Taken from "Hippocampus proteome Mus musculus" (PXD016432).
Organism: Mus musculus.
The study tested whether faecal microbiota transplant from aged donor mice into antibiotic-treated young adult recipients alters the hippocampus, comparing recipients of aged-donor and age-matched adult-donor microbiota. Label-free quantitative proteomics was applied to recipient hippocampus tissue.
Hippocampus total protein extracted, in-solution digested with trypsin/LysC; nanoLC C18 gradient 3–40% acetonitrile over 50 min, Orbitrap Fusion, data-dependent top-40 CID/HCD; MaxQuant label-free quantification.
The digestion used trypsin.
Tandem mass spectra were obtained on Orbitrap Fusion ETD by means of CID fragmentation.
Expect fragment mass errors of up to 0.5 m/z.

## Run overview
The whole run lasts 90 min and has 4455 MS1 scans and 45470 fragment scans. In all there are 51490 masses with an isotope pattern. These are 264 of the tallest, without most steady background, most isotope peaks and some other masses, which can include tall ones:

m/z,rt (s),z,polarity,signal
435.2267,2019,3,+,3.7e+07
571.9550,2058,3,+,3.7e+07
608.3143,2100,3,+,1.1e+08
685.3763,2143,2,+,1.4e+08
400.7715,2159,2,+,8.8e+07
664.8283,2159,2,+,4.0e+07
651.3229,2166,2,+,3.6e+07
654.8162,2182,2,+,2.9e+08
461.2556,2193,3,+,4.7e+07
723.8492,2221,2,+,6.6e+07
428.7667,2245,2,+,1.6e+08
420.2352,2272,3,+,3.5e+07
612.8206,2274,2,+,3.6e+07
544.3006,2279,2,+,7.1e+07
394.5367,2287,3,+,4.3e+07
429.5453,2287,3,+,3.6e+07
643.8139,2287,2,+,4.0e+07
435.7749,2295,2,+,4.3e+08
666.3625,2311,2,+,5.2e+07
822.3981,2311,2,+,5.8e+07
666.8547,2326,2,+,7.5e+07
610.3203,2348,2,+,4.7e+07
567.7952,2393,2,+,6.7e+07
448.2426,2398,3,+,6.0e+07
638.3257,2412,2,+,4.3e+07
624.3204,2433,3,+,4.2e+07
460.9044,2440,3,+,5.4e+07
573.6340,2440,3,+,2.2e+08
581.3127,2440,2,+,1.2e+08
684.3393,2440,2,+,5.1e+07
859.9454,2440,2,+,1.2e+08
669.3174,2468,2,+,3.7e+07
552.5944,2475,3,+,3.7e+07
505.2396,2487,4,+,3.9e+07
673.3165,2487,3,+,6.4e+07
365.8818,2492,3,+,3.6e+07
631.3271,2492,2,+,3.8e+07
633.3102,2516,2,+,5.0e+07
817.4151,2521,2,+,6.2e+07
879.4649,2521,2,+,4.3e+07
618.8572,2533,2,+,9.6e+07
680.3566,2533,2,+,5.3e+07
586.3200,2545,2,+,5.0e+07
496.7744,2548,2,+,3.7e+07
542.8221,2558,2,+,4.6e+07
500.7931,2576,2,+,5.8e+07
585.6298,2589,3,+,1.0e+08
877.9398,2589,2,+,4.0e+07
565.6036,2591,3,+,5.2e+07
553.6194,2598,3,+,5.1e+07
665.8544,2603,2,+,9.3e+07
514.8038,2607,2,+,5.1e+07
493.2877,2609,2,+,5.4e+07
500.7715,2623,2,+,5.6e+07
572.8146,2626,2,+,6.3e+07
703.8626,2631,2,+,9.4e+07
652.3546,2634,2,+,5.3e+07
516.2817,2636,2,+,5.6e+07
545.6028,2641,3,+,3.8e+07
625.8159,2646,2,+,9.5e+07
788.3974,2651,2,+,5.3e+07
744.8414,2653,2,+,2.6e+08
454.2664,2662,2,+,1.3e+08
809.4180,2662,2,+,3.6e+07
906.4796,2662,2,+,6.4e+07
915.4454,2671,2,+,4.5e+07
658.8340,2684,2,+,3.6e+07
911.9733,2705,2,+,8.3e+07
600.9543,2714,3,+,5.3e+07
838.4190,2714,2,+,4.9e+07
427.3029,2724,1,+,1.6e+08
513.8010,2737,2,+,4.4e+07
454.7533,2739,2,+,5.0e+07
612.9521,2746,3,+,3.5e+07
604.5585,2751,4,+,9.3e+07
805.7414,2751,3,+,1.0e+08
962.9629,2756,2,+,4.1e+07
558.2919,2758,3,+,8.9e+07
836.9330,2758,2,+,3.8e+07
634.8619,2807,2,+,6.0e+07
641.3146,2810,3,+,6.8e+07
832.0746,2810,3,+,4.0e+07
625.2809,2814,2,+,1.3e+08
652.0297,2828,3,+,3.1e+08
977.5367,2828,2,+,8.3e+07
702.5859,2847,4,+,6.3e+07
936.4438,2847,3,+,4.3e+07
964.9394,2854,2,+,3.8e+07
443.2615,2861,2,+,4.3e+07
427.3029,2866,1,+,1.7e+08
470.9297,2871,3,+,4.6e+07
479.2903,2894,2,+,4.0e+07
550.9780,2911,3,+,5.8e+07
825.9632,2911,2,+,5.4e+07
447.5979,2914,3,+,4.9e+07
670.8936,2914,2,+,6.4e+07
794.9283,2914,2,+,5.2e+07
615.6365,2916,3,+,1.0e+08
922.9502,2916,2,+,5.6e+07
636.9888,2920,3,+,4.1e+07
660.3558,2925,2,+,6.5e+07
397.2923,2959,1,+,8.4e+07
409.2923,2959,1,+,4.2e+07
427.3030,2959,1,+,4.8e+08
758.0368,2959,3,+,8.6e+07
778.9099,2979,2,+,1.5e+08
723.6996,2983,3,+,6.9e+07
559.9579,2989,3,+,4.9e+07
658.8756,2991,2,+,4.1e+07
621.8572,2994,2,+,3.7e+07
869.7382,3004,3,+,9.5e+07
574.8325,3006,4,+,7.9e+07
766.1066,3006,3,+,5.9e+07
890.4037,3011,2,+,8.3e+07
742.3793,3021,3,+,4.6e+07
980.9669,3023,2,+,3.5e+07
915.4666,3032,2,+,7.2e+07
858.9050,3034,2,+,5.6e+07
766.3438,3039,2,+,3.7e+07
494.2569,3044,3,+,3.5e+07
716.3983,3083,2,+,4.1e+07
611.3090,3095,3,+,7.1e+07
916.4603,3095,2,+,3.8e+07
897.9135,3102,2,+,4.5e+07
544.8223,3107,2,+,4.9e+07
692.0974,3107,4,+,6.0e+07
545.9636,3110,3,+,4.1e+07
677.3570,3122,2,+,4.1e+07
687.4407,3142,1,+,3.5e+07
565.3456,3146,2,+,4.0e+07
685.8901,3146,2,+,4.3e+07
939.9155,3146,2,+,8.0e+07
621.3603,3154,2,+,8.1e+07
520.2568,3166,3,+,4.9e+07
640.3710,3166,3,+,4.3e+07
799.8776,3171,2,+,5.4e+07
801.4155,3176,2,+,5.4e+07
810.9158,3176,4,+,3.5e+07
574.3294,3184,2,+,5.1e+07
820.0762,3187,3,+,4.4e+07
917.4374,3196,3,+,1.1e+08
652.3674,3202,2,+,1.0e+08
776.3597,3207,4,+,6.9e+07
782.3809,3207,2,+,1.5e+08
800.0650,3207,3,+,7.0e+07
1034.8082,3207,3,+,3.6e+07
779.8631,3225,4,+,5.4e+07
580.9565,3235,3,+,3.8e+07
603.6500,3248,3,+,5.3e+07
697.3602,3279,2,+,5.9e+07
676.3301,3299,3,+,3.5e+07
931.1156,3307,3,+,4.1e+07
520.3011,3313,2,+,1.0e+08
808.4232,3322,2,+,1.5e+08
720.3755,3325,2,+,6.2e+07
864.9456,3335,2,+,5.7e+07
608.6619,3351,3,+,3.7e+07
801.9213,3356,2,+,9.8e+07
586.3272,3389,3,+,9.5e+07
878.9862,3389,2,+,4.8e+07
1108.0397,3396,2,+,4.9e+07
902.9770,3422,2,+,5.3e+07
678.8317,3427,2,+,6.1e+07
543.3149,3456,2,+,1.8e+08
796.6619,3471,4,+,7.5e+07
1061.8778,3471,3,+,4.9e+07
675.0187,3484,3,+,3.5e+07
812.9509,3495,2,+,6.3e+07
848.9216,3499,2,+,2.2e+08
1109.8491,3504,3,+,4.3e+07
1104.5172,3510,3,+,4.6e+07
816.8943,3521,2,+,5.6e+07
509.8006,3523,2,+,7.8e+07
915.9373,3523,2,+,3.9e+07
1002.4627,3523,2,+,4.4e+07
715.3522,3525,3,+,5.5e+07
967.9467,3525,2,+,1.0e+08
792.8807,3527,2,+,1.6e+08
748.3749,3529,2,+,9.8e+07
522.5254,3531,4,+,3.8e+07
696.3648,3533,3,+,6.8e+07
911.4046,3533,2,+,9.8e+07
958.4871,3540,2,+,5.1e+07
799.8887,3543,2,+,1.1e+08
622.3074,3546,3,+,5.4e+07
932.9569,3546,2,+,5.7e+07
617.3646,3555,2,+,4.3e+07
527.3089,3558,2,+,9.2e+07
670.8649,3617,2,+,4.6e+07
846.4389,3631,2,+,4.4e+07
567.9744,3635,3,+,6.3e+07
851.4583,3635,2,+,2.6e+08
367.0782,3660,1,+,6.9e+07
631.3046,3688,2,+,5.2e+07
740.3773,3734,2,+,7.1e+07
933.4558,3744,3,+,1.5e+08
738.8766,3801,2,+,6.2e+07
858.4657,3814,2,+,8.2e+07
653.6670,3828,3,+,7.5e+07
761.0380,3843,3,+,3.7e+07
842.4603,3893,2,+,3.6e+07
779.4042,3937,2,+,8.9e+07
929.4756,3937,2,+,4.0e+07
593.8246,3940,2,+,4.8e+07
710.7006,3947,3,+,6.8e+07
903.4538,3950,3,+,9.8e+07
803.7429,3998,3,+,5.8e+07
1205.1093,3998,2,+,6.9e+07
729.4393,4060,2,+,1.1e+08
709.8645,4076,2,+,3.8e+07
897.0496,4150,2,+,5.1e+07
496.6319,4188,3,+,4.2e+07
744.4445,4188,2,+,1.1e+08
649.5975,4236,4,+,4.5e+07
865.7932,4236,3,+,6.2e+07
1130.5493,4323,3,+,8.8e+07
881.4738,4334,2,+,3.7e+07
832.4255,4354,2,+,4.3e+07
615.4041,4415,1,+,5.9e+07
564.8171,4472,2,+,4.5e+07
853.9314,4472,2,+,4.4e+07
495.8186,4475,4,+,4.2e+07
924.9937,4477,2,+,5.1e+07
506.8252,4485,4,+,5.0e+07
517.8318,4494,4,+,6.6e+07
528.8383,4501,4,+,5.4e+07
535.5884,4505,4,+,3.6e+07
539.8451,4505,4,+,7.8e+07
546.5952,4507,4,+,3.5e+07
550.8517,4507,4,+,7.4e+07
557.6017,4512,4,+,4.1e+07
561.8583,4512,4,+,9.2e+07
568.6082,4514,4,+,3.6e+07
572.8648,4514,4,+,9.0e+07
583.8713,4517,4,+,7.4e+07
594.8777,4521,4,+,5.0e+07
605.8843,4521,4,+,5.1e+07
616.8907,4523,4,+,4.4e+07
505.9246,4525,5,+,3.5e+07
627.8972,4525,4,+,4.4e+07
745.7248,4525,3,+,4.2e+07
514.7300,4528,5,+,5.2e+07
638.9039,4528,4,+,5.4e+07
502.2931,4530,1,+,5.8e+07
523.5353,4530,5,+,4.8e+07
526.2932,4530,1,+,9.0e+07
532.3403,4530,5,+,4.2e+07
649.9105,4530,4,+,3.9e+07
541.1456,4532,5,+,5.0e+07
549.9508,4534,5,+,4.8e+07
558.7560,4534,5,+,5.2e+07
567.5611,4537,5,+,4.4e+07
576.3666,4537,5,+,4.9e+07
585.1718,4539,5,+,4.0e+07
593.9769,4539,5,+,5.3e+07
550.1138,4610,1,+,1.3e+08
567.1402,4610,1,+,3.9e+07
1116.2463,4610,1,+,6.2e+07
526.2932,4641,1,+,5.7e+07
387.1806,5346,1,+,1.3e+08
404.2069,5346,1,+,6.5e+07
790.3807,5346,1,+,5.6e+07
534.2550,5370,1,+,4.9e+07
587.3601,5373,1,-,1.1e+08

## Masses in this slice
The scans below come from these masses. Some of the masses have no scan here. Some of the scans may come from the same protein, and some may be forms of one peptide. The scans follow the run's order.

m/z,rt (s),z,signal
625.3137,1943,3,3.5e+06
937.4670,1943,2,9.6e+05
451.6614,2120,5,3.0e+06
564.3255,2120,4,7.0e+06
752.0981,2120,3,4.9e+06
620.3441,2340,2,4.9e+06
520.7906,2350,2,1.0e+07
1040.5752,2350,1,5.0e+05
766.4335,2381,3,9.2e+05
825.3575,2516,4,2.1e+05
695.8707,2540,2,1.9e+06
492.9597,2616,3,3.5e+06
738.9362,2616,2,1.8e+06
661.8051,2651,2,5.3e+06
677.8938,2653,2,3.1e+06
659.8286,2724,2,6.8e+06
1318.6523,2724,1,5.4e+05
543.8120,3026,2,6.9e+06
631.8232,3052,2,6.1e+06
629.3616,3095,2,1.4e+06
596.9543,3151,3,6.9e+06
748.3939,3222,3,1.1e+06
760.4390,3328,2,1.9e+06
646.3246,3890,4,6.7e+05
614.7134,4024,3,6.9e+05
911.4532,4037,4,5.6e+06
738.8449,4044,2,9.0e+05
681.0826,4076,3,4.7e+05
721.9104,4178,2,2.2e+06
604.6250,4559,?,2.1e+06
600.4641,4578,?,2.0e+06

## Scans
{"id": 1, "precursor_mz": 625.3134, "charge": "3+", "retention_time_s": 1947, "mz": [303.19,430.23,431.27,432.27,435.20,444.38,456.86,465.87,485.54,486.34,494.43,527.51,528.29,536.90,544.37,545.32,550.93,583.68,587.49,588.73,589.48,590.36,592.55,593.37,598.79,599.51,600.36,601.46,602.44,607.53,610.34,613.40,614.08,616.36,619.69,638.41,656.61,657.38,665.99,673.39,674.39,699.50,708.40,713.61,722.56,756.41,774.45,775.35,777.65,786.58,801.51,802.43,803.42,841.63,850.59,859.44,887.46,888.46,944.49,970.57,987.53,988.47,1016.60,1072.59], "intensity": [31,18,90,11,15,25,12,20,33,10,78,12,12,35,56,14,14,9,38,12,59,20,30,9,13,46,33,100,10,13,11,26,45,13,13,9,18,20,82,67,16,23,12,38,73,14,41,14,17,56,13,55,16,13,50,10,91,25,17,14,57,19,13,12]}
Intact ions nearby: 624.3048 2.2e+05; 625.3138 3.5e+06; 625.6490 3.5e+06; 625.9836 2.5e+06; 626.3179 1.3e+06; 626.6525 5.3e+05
Peak labels:
303.19: y2
431.27: y3
544.37: y4
802.43: y6
465.87: y7^2
987.53: y8
494.43: y8^2
550.93: y9^2
774.45: b7
887.46: b8
944.49: b9
1072.59: b10
536.90: b10^2
665.99: b12^2
722.56: b13^2
786.58: b14^2
850.59: b15^2
756.41: b7-18
841.63: b15-18^2
444.38: b8^2 or b4
592.55: b11-18^2 or y10-18^2
601.46: y10^2 or b11^2
673.39: y5 or b6
619.69: parent-18^3
432.27: y3+i
545.32: y4+i
775.35: b7+i
803.42: y6+i
888.46: b8+i
988.47: y8+i
Top hit: KLSDDNTIGQEEIQQR, firm

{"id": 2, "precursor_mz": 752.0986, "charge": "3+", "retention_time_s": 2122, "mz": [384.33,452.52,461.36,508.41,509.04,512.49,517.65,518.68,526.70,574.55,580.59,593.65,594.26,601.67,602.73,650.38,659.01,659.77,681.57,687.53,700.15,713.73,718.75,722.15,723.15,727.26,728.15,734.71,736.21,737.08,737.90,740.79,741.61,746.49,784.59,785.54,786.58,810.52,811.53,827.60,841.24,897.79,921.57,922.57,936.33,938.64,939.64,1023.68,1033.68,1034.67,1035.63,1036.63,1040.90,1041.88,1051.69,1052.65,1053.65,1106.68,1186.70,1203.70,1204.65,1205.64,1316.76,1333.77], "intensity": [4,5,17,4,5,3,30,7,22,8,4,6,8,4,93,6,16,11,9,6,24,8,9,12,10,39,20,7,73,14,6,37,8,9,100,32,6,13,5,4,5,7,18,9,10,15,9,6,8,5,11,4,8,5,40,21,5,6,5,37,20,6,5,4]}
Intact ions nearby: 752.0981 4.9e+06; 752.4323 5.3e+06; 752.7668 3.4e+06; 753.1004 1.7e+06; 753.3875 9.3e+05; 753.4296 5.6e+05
Peak labels:
687.53: y6
921.57: y8
1035.63: y9
1106.68: y10
1203.70: y11
602.73: y11^2
1316.76: y12
936.33: y17^2
384.33: b3
681.57: b6
810.52: b7
938.64: b8
1051.69: b9
526.70: b9^2
1333.77: b12
736.21: b13^2
841.24: b15^2
897.79: b16^2
1186.70: y11-17
1033.68: b9-18
727.26: b13-18^2
1023.68: a9
461.36: y4 or y8^2
784.59: y7 or b14^2
746.49: parent-18^3
811.53: b7+i
922.57: y8+i
939.64: b8+i
1036.63: y9+i
1052.65: b9+i
1204.65: y11+i
Top hit: QVRPVTEKLPANHPLLTGQR, firm

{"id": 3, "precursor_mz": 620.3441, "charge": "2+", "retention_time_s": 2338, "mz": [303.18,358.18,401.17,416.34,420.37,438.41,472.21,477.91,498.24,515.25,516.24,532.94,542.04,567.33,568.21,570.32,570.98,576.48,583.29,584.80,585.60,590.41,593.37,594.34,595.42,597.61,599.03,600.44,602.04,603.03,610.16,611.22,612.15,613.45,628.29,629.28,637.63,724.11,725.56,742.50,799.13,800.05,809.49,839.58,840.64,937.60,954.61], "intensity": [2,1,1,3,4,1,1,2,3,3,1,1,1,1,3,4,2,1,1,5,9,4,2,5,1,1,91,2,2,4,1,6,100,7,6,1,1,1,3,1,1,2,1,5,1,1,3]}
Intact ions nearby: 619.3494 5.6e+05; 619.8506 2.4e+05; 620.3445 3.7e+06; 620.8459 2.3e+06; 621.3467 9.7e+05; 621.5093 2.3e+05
Peak labels:
416.34: y3
725.56: y6
839.58: y7
420.37: y7^2
954.61: y8
570.32: y10^2
515.25: b5
628.29: b6
498.24: b5-17
611.22: b6-17
516.24: b5+i
629.28: b6+i
840.64: y7+i
Top hit: [+43.0058]-GGQDNIPVLKR, good

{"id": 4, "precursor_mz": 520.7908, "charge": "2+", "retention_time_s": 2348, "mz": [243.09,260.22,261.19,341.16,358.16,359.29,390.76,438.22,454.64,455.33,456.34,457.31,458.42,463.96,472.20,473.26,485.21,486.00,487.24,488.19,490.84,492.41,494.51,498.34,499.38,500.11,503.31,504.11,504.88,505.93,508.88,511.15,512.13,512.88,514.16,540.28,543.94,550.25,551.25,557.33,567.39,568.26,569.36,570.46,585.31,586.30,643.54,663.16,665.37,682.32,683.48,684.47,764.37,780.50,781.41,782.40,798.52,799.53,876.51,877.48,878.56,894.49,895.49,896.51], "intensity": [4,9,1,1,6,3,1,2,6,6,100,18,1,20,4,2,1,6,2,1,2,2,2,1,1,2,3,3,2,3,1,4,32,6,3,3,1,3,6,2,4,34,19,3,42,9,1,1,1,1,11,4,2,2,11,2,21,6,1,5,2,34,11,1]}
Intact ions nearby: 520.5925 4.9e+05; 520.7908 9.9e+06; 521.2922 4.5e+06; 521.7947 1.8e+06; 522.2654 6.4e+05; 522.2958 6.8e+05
Peak labels:
260.22: y2
359.29: y3
456.34: y4
683.48: y6
798.52: y7
463.96: y8^2
492.41: y9^2
243.09: b3
358.16: b4
472.20: b5
585.31: b6
781.41: b8
894.49: b9
567.39: b6-18
568.26: b6-17
877.48: b9-17
512.13: parent-18^2
457.31: y4+i
473.26: b5+i
586.30: b6+i
684.47: y6+i
782.40: b8+i
799.53: y7+i
878.56: b9-17+i
895.49: b9+i
Top hit: GGQDNIPVLK, firm

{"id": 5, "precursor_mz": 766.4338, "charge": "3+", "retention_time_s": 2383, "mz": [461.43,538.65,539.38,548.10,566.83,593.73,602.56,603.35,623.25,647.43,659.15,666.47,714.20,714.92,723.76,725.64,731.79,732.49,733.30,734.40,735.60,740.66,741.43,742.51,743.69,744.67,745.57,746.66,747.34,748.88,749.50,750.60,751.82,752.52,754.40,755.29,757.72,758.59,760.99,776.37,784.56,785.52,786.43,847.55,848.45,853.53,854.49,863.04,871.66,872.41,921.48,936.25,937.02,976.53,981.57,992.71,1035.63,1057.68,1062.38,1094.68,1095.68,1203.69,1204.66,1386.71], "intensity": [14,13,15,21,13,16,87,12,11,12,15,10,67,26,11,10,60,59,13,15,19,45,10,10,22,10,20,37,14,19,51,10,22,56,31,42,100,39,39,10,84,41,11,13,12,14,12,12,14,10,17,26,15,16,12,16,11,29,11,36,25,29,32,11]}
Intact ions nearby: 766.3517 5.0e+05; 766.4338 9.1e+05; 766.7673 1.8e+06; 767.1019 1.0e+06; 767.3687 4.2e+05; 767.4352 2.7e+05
Against scan 2, this peptide measures about 43.01 Da heavier. Recurring here: that scan's y8, y9, y11, y11^2 and y17^2. Shifted by that mass, divided by the ion's charge: scan 2's b7 to 853.53, b8 to 981.57, b9 to 1094.68, b9^2 to 548.10, b13^2 to 757.72.
Peak labels:
784.56: y7
921.48: y8
1035.63: y9
1203.69: y11
602.56: y11^2
659.15: y12^2
936.25: y17^2
853.53: b7
981.57: b8
1094.68: b9
548.10: b9^2
757.72: b13^2
1062.38: b19^2
461.43: y4 or y8^2
785.52: y7+i
1095.68: b9+i
Top hit: [+43.0058]-QVRPVTEKLPANHPLLTGQR, fair

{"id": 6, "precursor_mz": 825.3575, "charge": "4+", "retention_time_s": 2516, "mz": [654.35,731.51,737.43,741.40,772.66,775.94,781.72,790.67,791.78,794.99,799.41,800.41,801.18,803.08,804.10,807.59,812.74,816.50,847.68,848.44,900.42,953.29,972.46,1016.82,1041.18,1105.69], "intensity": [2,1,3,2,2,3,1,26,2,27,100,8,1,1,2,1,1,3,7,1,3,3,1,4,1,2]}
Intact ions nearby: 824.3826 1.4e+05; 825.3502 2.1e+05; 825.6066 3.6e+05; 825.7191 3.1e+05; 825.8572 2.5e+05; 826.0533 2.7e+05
Peak labels: none made
Top hit: no peptide assigned

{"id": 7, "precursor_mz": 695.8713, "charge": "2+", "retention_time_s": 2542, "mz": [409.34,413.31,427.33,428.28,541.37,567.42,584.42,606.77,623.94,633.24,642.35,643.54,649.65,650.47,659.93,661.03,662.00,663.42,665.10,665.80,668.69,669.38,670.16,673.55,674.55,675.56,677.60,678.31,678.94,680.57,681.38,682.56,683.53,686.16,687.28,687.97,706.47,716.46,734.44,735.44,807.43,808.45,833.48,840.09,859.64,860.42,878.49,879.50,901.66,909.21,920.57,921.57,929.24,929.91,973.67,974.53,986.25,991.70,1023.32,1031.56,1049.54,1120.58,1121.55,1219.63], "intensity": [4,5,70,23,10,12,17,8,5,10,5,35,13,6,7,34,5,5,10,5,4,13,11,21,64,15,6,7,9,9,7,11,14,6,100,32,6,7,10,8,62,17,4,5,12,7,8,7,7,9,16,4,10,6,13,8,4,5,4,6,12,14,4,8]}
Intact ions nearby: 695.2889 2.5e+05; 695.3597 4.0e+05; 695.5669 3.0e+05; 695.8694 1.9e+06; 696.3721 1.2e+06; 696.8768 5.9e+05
Peak labels:
807.43: y7
920.57: y8
1049.54: y9
1120.58: y10
1219.63: y11
584.42: b5
681.38: b6
1031.56: y9-18
567.42: b5-17
663.42: b6-18
687.28: parent-18^2
808.45: y7+i
921.57: y8+i
1121.55: y10+i
Top hit: [+43.0058]-KVAEIPFNSTNK, good

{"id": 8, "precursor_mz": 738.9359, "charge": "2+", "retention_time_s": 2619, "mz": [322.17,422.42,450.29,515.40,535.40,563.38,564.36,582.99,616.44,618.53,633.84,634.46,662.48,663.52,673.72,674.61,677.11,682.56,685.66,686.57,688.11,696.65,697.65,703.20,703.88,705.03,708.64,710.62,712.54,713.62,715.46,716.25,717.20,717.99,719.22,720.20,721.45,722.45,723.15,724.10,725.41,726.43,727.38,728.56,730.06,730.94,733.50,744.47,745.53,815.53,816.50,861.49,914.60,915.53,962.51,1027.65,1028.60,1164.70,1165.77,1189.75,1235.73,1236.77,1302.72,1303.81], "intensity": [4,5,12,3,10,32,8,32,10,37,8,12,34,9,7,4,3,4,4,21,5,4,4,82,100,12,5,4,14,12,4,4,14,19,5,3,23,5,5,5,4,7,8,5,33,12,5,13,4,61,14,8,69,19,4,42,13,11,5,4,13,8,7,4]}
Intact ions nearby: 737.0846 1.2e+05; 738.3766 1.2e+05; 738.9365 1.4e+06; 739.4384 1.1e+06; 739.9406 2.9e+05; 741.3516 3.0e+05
Peak labels:
515.40: y4
616.44: y5
744.47: y6
815.53: y7
914.60: y8
1027.65: y9
1164.70: y10
582.99: y10^2
1235.73: y11
618.53: y11^2
682.56: y12^2
450.29: b4
563.38: b5
662.48: b6
733.50: b7
861.49: b8
962.51: b9
1189.75: b11
1302.72: b12
726.43: y6-18
727.38: y6-17
715.46: b7-18
535.40: a5
634.46: a6
730.06: parent-18^2
564.36: b5+i
663.52: b6+i
745.53: y6+i
816.50: y7+i
915.53: y8+i
1028.60: y9+i
1165.77: y10+i
1236.77: y11+i
1303.81: b12+i
Top hit: LQAHLVAQTNLLR, firm

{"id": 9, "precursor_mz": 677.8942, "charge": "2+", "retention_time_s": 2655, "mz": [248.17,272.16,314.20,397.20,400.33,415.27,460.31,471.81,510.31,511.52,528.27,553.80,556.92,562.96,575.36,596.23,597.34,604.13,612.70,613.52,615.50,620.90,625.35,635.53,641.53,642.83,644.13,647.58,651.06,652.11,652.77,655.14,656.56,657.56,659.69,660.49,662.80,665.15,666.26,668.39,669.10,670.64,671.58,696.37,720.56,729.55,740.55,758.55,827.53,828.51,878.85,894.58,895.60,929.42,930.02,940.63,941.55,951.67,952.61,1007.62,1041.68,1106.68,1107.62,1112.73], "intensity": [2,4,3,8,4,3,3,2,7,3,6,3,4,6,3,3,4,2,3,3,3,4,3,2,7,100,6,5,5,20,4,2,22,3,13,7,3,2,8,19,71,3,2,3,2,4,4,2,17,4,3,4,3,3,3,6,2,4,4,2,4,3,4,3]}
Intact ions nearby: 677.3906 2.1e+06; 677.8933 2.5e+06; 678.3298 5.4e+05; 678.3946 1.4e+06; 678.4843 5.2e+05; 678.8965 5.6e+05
Peak labels:
272.16: y2
400.33: y3
641.53: y5
740.55: y6
940.63: y8
1041.68: y9
1112.73: y10
556.92: y10^2
314.20: b3
415.27: b4
397.20: b4-18
597.34: b6-18
696.37: b7-18
827.53: y7 or b8
669.10: parent-18^2
941.55: y8+i
Top hit: [+43.0058]-AQATISVLQKPR, good

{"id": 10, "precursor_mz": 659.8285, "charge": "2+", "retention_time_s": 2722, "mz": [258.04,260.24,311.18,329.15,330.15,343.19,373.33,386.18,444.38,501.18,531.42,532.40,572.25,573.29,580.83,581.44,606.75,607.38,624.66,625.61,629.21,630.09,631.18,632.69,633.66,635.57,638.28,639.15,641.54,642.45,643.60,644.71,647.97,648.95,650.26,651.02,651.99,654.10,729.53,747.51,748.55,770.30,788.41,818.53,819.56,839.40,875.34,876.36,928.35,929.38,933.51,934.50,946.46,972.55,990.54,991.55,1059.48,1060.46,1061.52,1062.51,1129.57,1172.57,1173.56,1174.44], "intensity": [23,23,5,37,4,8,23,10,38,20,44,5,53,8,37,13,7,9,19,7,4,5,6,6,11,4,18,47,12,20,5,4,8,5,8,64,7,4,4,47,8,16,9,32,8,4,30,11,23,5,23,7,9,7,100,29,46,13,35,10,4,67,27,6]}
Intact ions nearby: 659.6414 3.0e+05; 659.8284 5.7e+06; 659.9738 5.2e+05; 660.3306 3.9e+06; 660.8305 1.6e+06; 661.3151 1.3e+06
Peak labels:
260.24: y2
373.33: y3
444.38: y4
531.42: y5
747.51: y7
818.53: y8
933.51: y9
990.54: y10
1061.52: y11
580.83: y12^2
258.04: b2
329.15: b3
386.18: b4
501.18: b5
572.25: b6
788.41: b8
875.34: b9
946.46: b10
1059.48: b11
1172.57: b12
642.45: y6-18
729.53: y7-18
972.55: y10-18
311.18: b3-18
770.30: b8-18
928.35: b10-18
651.02: parent-18^2
532.40: y5+i
573.29: b6+i
643.60: y6-18+i
748.55: y7+i
819.56: y8+i
876.36: b9+i
934.50: y9+i
991.55: y10+i
1060.46: b11+i
1062.51: y11+i
1173.56: b12+i
Top hit: [+43.0058]-DVAGDASESALLK, good

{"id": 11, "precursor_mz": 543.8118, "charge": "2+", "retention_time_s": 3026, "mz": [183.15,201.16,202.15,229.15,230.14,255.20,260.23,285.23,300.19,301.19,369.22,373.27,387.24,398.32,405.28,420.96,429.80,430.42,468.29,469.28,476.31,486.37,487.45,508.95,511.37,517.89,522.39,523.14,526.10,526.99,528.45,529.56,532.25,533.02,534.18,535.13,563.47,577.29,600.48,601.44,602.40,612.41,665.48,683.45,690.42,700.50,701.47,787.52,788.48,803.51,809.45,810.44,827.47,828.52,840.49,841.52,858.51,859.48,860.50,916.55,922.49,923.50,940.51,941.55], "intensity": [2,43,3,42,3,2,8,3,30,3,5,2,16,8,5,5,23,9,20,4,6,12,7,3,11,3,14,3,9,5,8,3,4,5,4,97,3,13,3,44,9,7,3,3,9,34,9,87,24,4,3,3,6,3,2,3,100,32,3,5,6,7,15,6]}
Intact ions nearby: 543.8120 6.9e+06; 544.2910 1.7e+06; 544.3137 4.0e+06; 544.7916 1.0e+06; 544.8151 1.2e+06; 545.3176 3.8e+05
Peak labels:
260.23: y2
373.27: y3
601.44: y5
700.50: y6
787.52: y7
858.51: y8
429.80: y8^2
229.15: b2
300.19: b3
387.24: b4
600.48: b6
827.47: b8
940.51: b9
683.45: y6-17
840.49: y8-18
841.52: y8-17
369.22: b4-18
468.29: b5-18
809.45: b8-18
922.49: b9-18
923.50: b9-17
201.16: a2
486.37: b5 or y9^2
535.13: parent-18^2
469.28: b5-18+i
602.40: y5+i
701.47: y6+i
788.48: y7+i
828.52: b8+i
859.48: y8+i
941.55: b9+i
Top hit: DLASVNNLLK, firm

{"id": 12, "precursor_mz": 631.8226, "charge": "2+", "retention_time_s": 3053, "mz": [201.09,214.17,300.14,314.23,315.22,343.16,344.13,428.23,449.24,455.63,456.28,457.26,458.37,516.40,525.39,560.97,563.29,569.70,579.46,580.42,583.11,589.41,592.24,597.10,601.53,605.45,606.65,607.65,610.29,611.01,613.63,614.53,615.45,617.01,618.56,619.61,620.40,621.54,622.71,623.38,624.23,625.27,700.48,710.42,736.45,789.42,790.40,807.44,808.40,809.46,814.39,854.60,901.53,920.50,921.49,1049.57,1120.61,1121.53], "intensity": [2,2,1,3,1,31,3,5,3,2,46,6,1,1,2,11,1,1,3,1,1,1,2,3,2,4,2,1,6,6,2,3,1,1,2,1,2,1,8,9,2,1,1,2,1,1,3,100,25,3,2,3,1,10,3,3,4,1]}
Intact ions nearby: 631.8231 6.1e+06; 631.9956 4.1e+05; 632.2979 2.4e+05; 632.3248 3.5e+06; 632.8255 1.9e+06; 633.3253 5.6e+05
Against scan 7, the neutral mass is about 128.10 Da lighter. Recurring here: that scan's y7, y8, y9 and y10. Shifted by that mass: that scan's b5 to 456.28 (b4 here).
Peak labels:
449.24: y4
807.44: y7
920.50: y8
1049.57: y9
1120.61: y10
560.97: y10^2
214.17: b2
343.16: b3
456.28: b4
790.40: y7-17
428.23: a4
622.71: parent-18^2
457.26: b4+i
808.40: y7+i
921.49: y8+i
1121.53: y10+i
Top hit: [+43.0058]-VAEIPFNSTNK, good

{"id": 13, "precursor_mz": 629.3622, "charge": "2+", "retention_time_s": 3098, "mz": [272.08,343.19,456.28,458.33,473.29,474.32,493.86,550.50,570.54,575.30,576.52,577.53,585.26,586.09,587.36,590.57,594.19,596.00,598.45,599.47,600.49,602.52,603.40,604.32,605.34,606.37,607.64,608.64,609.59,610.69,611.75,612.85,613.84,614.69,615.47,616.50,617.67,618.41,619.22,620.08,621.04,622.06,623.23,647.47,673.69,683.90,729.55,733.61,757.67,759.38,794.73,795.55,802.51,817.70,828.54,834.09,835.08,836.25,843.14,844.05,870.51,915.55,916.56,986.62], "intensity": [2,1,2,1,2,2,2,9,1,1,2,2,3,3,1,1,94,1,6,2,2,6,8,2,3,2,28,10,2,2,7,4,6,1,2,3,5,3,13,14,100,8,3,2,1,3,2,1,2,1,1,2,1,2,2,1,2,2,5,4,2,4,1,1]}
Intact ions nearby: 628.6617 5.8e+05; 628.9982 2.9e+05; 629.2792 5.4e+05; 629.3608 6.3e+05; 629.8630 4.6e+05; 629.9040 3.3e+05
Peak labels:
615.47: y5
729.55: y6
828.54: y7
915.55: y8
493.86: y9^2
550.50: y10^2
598.45: y5-17
620.08: parent-18^2
599.47: y5-17+i
916.56: y8+i
Top hit: [+43.0058]-DLASVNNLLKK, fair

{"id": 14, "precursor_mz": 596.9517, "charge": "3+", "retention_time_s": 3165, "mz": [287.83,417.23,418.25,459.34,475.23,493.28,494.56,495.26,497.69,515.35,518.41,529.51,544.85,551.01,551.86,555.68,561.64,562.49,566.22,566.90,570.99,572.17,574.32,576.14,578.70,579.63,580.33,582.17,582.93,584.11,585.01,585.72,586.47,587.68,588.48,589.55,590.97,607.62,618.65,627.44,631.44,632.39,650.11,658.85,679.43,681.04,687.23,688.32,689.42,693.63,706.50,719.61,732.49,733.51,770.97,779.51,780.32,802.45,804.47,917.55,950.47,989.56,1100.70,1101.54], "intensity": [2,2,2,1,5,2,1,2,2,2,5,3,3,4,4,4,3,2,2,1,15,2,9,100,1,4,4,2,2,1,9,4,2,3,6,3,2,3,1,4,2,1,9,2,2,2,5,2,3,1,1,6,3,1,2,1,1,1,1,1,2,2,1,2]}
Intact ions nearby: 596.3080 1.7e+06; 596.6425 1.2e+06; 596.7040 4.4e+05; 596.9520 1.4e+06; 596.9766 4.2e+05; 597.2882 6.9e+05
Peak labels: none made
Top hit: no confident match

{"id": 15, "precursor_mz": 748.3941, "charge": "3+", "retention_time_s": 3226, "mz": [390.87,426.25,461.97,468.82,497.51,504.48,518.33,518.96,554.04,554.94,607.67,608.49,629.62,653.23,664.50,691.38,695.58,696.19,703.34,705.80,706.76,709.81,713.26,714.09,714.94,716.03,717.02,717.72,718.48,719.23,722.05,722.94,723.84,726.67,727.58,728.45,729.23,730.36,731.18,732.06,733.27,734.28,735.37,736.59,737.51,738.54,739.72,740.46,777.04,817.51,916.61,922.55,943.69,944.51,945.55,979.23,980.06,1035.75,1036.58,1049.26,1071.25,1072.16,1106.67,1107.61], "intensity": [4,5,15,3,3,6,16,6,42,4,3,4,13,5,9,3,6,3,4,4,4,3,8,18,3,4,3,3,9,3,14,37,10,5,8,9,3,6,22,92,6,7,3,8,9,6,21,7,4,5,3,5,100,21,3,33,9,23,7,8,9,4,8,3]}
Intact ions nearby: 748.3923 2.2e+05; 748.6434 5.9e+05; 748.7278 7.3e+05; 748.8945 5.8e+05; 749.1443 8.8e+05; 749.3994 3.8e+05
Peak labels:
703.34: y6
817.51: y7
916.61: y8
739.72: y13^2
664.50: b13^2
714.09: b14^2
1049.26: b20^2
691.38: b7-18
Top hit: [+57.0215]-VGSHITGGDIYGIVNENSLIK, speculative

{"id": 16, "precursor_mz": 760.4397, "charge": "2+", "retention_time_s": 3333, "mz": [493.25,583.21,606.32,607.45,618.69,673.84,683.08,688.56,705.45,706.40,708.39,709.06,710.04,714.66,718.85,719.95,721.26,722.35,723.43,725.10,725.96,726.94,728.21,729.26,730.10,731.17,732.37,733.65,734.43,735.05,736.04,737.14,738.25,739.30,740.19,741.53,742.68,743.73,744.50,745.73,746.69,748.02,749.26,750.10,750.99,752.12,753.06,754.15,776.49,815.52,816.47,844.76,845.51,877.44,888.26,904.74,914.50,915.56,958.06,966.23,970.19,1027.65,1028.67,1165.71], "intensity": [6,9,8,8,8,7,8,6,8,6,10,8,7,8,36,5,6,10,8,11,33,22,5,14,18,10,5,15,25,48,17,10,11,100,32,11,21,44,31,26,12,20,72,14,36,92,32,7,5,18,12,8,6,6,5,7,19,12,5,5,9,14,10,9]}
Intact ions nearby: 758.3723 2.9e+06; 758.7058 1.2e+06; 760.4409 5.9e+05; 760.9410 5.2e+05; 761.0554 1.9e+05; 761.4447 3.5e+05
Compared with scan 8, the neutral mass is about 43.01 Da heavier. The peaks in common include scan 8's y6, y7, y8, y9, y10^2 and y11^2. Moved by the same mass: that scan's b4 to 493.25, b5 to 606.32, b6 to 705.45, b7 to 776.49.
Peak labels:
744.50: y6
815.52: y7
914.50: y8
1027.65: y9
583.21: y10^2
618.69: y11^2
493.25: b4
606.32: b5
705.45: b6
776.49: b7
688.56: b6-17
750.99: parent-18^2
816.47: y7+i
915.56: y8+i
1028.67: y9+i
Top hit: [+43.0058]-LQAHLVAQTNLLR, fair

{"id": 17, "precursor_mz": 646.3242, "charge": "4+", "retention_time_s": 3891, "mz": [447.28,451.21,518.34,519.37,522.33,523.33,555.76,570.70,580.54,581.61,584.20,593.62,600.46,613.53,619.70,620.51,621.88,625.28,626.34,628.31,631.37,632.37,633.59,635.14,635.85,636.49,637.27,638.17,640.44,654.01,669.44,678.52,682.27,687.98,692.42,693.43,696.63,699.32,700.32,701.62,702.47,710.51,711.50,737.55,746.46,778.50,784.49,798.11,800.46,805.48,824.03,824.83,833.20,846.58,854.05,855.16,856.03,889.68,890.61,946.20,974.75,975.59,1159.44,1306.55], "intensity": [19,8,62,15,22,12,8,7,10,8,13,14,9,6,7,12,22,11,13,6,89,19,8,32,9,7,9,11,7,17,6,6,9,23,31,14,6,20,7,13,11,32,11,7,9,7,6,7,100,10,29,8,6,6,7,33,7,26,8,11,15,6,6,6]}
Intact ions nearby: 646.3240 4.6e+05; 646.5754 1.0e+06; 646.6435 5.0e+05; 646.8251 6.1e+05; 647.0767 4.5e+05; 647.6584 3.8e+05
Peak labels:
805.48: y7
447.28: b4
854.05: b15^2
889.68: b16^2
Top hit: EVAFWTSLRAMEVGEATKGDTQR, tentative

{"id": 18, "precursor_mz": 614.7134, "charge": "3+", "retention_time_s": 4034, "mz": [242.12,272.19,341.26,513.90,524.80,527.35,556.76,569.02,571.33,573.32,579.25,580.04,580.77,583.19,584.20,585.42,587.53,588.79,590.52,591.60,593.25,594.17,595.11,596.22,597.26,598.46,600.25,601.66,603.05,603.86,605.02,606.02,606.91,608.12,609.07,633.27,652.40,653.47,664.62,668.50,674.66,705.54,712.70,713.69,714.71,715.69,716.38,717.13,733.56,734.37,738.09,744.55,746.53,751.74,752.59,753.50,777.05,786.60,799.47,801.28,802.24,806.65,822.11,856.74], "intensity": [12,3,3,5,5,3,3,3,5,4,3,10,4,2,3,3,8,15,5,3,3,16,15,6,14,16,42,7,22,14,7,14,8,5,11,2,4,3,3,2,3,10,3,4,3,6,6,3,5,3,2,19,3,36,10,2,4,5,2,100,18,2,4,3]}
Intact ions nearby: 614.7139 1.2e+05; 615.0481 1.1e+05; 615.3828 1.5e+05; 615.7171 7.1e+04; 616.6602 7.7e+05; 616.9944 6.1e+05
Peak labels:
751.74: y13^2
801.28: y14^2
242.12: b2
341.26: b3
606.02: b11^2
609.07: parent-18^3
Top hit: LQVAQLYPIAIFIKPK, good

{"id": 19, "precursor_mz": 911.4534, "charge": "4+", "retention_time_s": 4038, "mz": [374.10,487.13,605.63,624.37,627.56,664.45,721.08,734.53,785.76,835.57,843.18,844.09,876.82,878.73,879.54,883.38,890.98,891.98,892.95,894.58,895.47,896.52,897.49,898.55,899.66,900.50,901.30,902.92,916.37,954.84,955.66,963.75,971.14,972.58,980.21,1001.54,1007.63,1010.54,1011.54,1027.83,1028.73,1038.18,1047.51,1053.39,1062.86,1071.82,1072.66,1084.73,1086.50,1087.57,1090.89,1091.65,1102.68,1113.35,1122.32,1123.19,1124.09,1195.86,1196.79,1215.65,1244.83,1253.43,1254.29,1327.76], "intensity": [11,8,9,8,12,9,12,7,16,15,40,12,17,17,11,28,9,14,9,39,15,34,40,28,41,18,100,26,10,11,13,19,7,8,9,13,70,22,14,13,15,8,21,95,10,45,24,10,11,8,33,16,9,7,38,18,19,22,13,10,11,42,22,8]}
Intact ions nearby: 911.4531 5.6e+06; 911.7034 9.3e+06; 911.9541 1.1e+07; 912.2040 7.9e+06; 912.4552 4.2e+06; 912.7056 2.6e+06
Peak labels:
605.63: y5
734.53: y6
835.57: y7
972.58: y8
1086.50: y9
1327.76: y11
721.08: y12^2
843.18: y14^2
899.66: y15^2
963.75: y16^2
1071.82: y18^2
1122.32: y19^2
1195.86: y20^2
1253.43: y21^2
878.73: y22^3
916.37: y23^3
1090.89: y28^3
374.10: b3
624.37: b5
897.49: b8
1010.54: b9
627.56: b11^2
980.21: b17^2
1113.35: y19-18^2
971.14: b17-18^2
898.55: b8+i
1011.54: b9+i
1087.57: y9+i
Top hit: [+43.0058]-AC[+57.0215]VIHGTDLKDFTSEQIDEILQNHTEIVFAR, good

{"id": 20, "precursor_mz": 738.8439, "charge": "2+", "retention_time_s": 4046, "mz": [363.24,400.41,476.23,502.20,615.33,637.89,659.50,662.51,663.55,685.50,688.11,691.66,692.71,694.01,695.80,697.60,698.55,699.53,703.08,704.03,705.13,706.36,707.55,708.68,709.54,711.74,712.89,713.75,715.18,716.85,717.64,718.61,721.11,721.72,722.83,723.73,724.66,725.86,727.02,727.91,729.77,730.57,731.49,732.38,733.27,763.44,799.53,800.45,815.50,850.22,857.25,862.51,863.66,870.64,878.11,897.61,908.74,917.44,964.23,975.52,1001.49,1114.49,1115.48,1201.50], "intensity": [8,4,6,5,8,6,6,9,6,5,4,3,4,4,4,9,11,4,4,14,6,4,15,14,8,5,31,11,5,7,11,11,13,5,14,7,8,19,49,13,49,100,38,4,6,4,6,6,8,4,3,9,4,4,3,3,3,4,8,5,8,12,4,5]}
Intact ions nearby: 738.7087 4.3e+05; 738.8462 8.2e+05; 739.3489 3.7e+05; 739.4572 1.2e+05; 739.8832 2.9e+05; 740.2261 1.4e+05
Peak labels:
363.24: y3
476.23: y4
662.51: y5
862.51: y7
975.52: y8
502.20: b4
615.33: b5
815.50: b7
1001.49: b8
1114.49: b9
729.77: parent-18^2
863.66: y7+i
1115.48: b9+i
Top hit: [+43.0058]-DVDEIEAWISEK, good

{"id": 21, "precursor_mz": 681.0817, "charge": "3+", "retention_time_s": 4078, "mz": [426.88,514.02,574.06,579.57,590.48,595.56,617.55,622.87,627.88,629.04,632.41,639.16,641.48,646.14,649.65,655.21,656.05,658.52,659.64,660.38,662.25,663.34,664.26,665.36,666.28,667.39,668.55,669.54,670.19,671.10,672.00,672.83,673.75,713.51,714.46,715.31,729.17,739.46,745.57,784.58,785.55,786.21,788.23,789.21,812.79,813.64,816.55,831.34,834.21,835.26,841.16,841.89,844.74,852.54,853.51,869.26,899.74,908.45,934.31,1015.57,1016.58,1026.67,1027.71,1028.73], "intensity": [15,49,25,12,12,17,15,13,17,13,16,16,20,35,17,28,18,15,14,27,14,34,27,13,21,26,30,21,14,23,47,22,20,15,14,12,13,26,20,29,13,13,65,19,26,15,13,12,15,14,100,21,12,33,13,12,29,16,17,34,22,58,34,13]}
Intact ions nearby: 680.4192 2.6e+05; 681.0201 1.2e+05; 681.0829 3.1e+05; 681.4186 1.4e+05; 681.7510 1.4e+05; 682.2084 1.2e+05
Peak labels:
632.41: y5
745.57: y6
816.55: y7
1026.67: y9
514.02: y9^2
595.56: y10^2
739.46: b6
852.54: b7
426.88: b7^2
1015.57: b8
899.74: b15^2
853.51: b7+i
1016.58: b8+i
1027.71: y9+i
Top hit: [+43.0058]-RLQVAQLYPIAIFIKPK, tentative

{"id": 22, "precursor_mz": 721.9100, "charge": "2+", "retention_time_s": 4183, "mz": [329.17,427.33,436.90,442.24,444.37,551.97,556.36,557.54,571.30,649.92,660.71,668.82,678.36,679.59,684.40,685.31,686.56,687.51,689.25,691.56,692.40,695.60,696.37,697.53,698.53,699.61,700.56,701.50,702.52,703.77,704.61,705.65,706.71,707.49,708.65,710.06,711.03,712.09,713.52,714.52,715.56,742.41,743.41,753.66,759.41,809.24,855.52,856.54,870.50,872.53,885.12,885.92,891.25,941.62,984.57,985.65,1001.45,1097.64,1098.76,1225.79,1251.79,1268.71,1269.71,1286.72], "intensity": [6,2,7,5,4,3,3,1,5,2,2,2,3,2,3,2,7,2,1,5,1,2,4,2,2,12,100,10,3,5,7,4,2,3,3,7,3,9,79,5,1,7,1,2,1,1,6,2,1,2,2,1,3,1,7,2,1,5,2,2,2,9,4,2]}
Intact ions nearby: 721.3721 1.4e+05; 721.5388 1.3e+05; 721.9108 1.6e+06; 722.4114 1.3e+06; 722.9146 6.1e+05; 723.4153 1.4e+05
Peak labels:
444.37: y3
872.53: y6
436.90: y6^2
329.17: b3
442.24: b4
571.30: b5
684.40: b6
870.50: b7
1268.71: b10
427.33: y3-17
556.36: y4-17
742.41: y5-17
855.52: y6-17
984.57: y7-17
1097.64: y8-17
557.54: y4-17+i
685.31: b6+i
743.41: y5-17+i
856.54: y6-17+i
985.65: y7-17+i
1098.76: y8-17+i
1269.71: b10+i
Top hit: [+43.0058]-TALLELWELRR, good

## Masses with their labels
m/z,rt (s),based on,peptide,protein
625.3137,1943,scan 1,KLSDDNTIGQEEIQQR,Sptan1
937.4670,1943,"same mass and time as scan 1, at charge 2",KLSDDNTIGQEEIQQR,Sptan1
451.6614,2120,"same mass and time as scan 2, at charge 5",QVRPVTEKLPANHPLLTGQR,Atp6v1a
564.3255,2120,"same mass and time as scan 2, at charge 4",QVRPVTEKLPANHPLLTGQR,Atp6v1a
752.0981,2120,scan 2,QVRPVTEKLPANHPLLTGQR,Atp6v1a
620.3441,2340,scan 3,[+43.0058]-GGQDNIPVLKR,Atp1a3
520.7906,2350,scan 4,GGQDNIPVLK,Atp1a3
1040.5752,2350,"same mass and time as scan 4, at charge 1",GGQDNIPVLK,Atp1a3
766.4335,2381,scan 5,[+43.0058]-QVRPVTEKLPANHPLLTGQR (uncertain),"Atp6v1a, if the peptide is right"
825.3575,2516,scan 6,not assigned,-
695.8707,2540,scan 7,[+43.0058]-KVAEIPFNSTNK,Atp1a3 (or a close relative)
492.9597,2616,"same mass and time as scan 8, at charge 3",LQAHLVAQTNLLR,Bin1
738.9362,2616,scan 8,LQAHLVAQTNLLR,Bin1
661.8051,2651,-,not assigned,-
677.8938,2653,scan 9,[+43.0058]-AQATISVLQKPR,Nptn
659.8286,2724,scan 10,[+43.0058]-DVAGDASESALLK,Atp1a3
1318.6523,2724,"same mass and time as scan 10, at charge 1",[+43.0058]-DVAGDASESALLK,Atp1a3
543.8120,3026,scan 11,DLASVNNLLK,Sptan1
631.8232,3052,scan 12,[+43.0058]-VAEIPFNSTNK,Atp1a3 (or a close relative)
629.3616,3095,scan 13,[+43.0058]-DLASVNNLLKK (uncertain),"Sptan1, if the peptide is right"
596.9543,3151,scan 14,not assigned,-
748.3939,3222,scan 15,[+57.0215]-VGSHITGGDIYGIVNENSLIK (only a guess),"Atp6v1a, if the peptide is right"
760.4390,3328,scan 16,[+43.0058]-LQAHLVAQTNLLR (uncertain),"Bin1, if the peptide is right"
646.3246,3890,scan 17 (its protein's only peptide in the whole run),EVAFWTSLRAMEVGEATKGDTQR (only a guess),"Ces1a, if the peptide is right (rests on one peptide)"
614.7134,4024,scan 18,LQVAQLYPIAIFIKPK,Dlg2
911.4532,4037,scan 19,[+43.0058]-AC[+57.0215]VIHGTDLKDFTSEQIDEILQNHTEIVFAR,Atp1a3
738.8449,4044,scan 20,[+43.0058]-DVDEIEAWISEK,Sptan1
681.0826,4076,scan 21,[+43.0058]-RLQVAQLYPIAIFIKPK (uncertain),"Dlg2, if the peptide is right"
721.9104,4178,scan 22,[+43.0058]-TALLELWELRR,Sptan1
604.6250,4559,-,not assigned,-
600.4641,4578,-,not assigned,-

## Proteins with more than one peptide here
- Scans 1, 11, 20 and 22: 4 peptides of Spectrin alpha chain, non-erythrocytic 1 (Sptan1, P16546). These scans cover residues 450-460, 1559-1570, 1689-1698 and 1829-1844 of its 2472 residues. Scan 13 may belong here too.
- Scans 3, 4, 7, 10, 12 and 19: 6 peptides of Sodium/potassium-transporting ATPase subunit alpha-3 (Atp1a3, Q6PIC6). These scans cover residues 425-448, 466-477 and 652-682 of its 1013 residues. 2 of the peptides could also come from a close relative.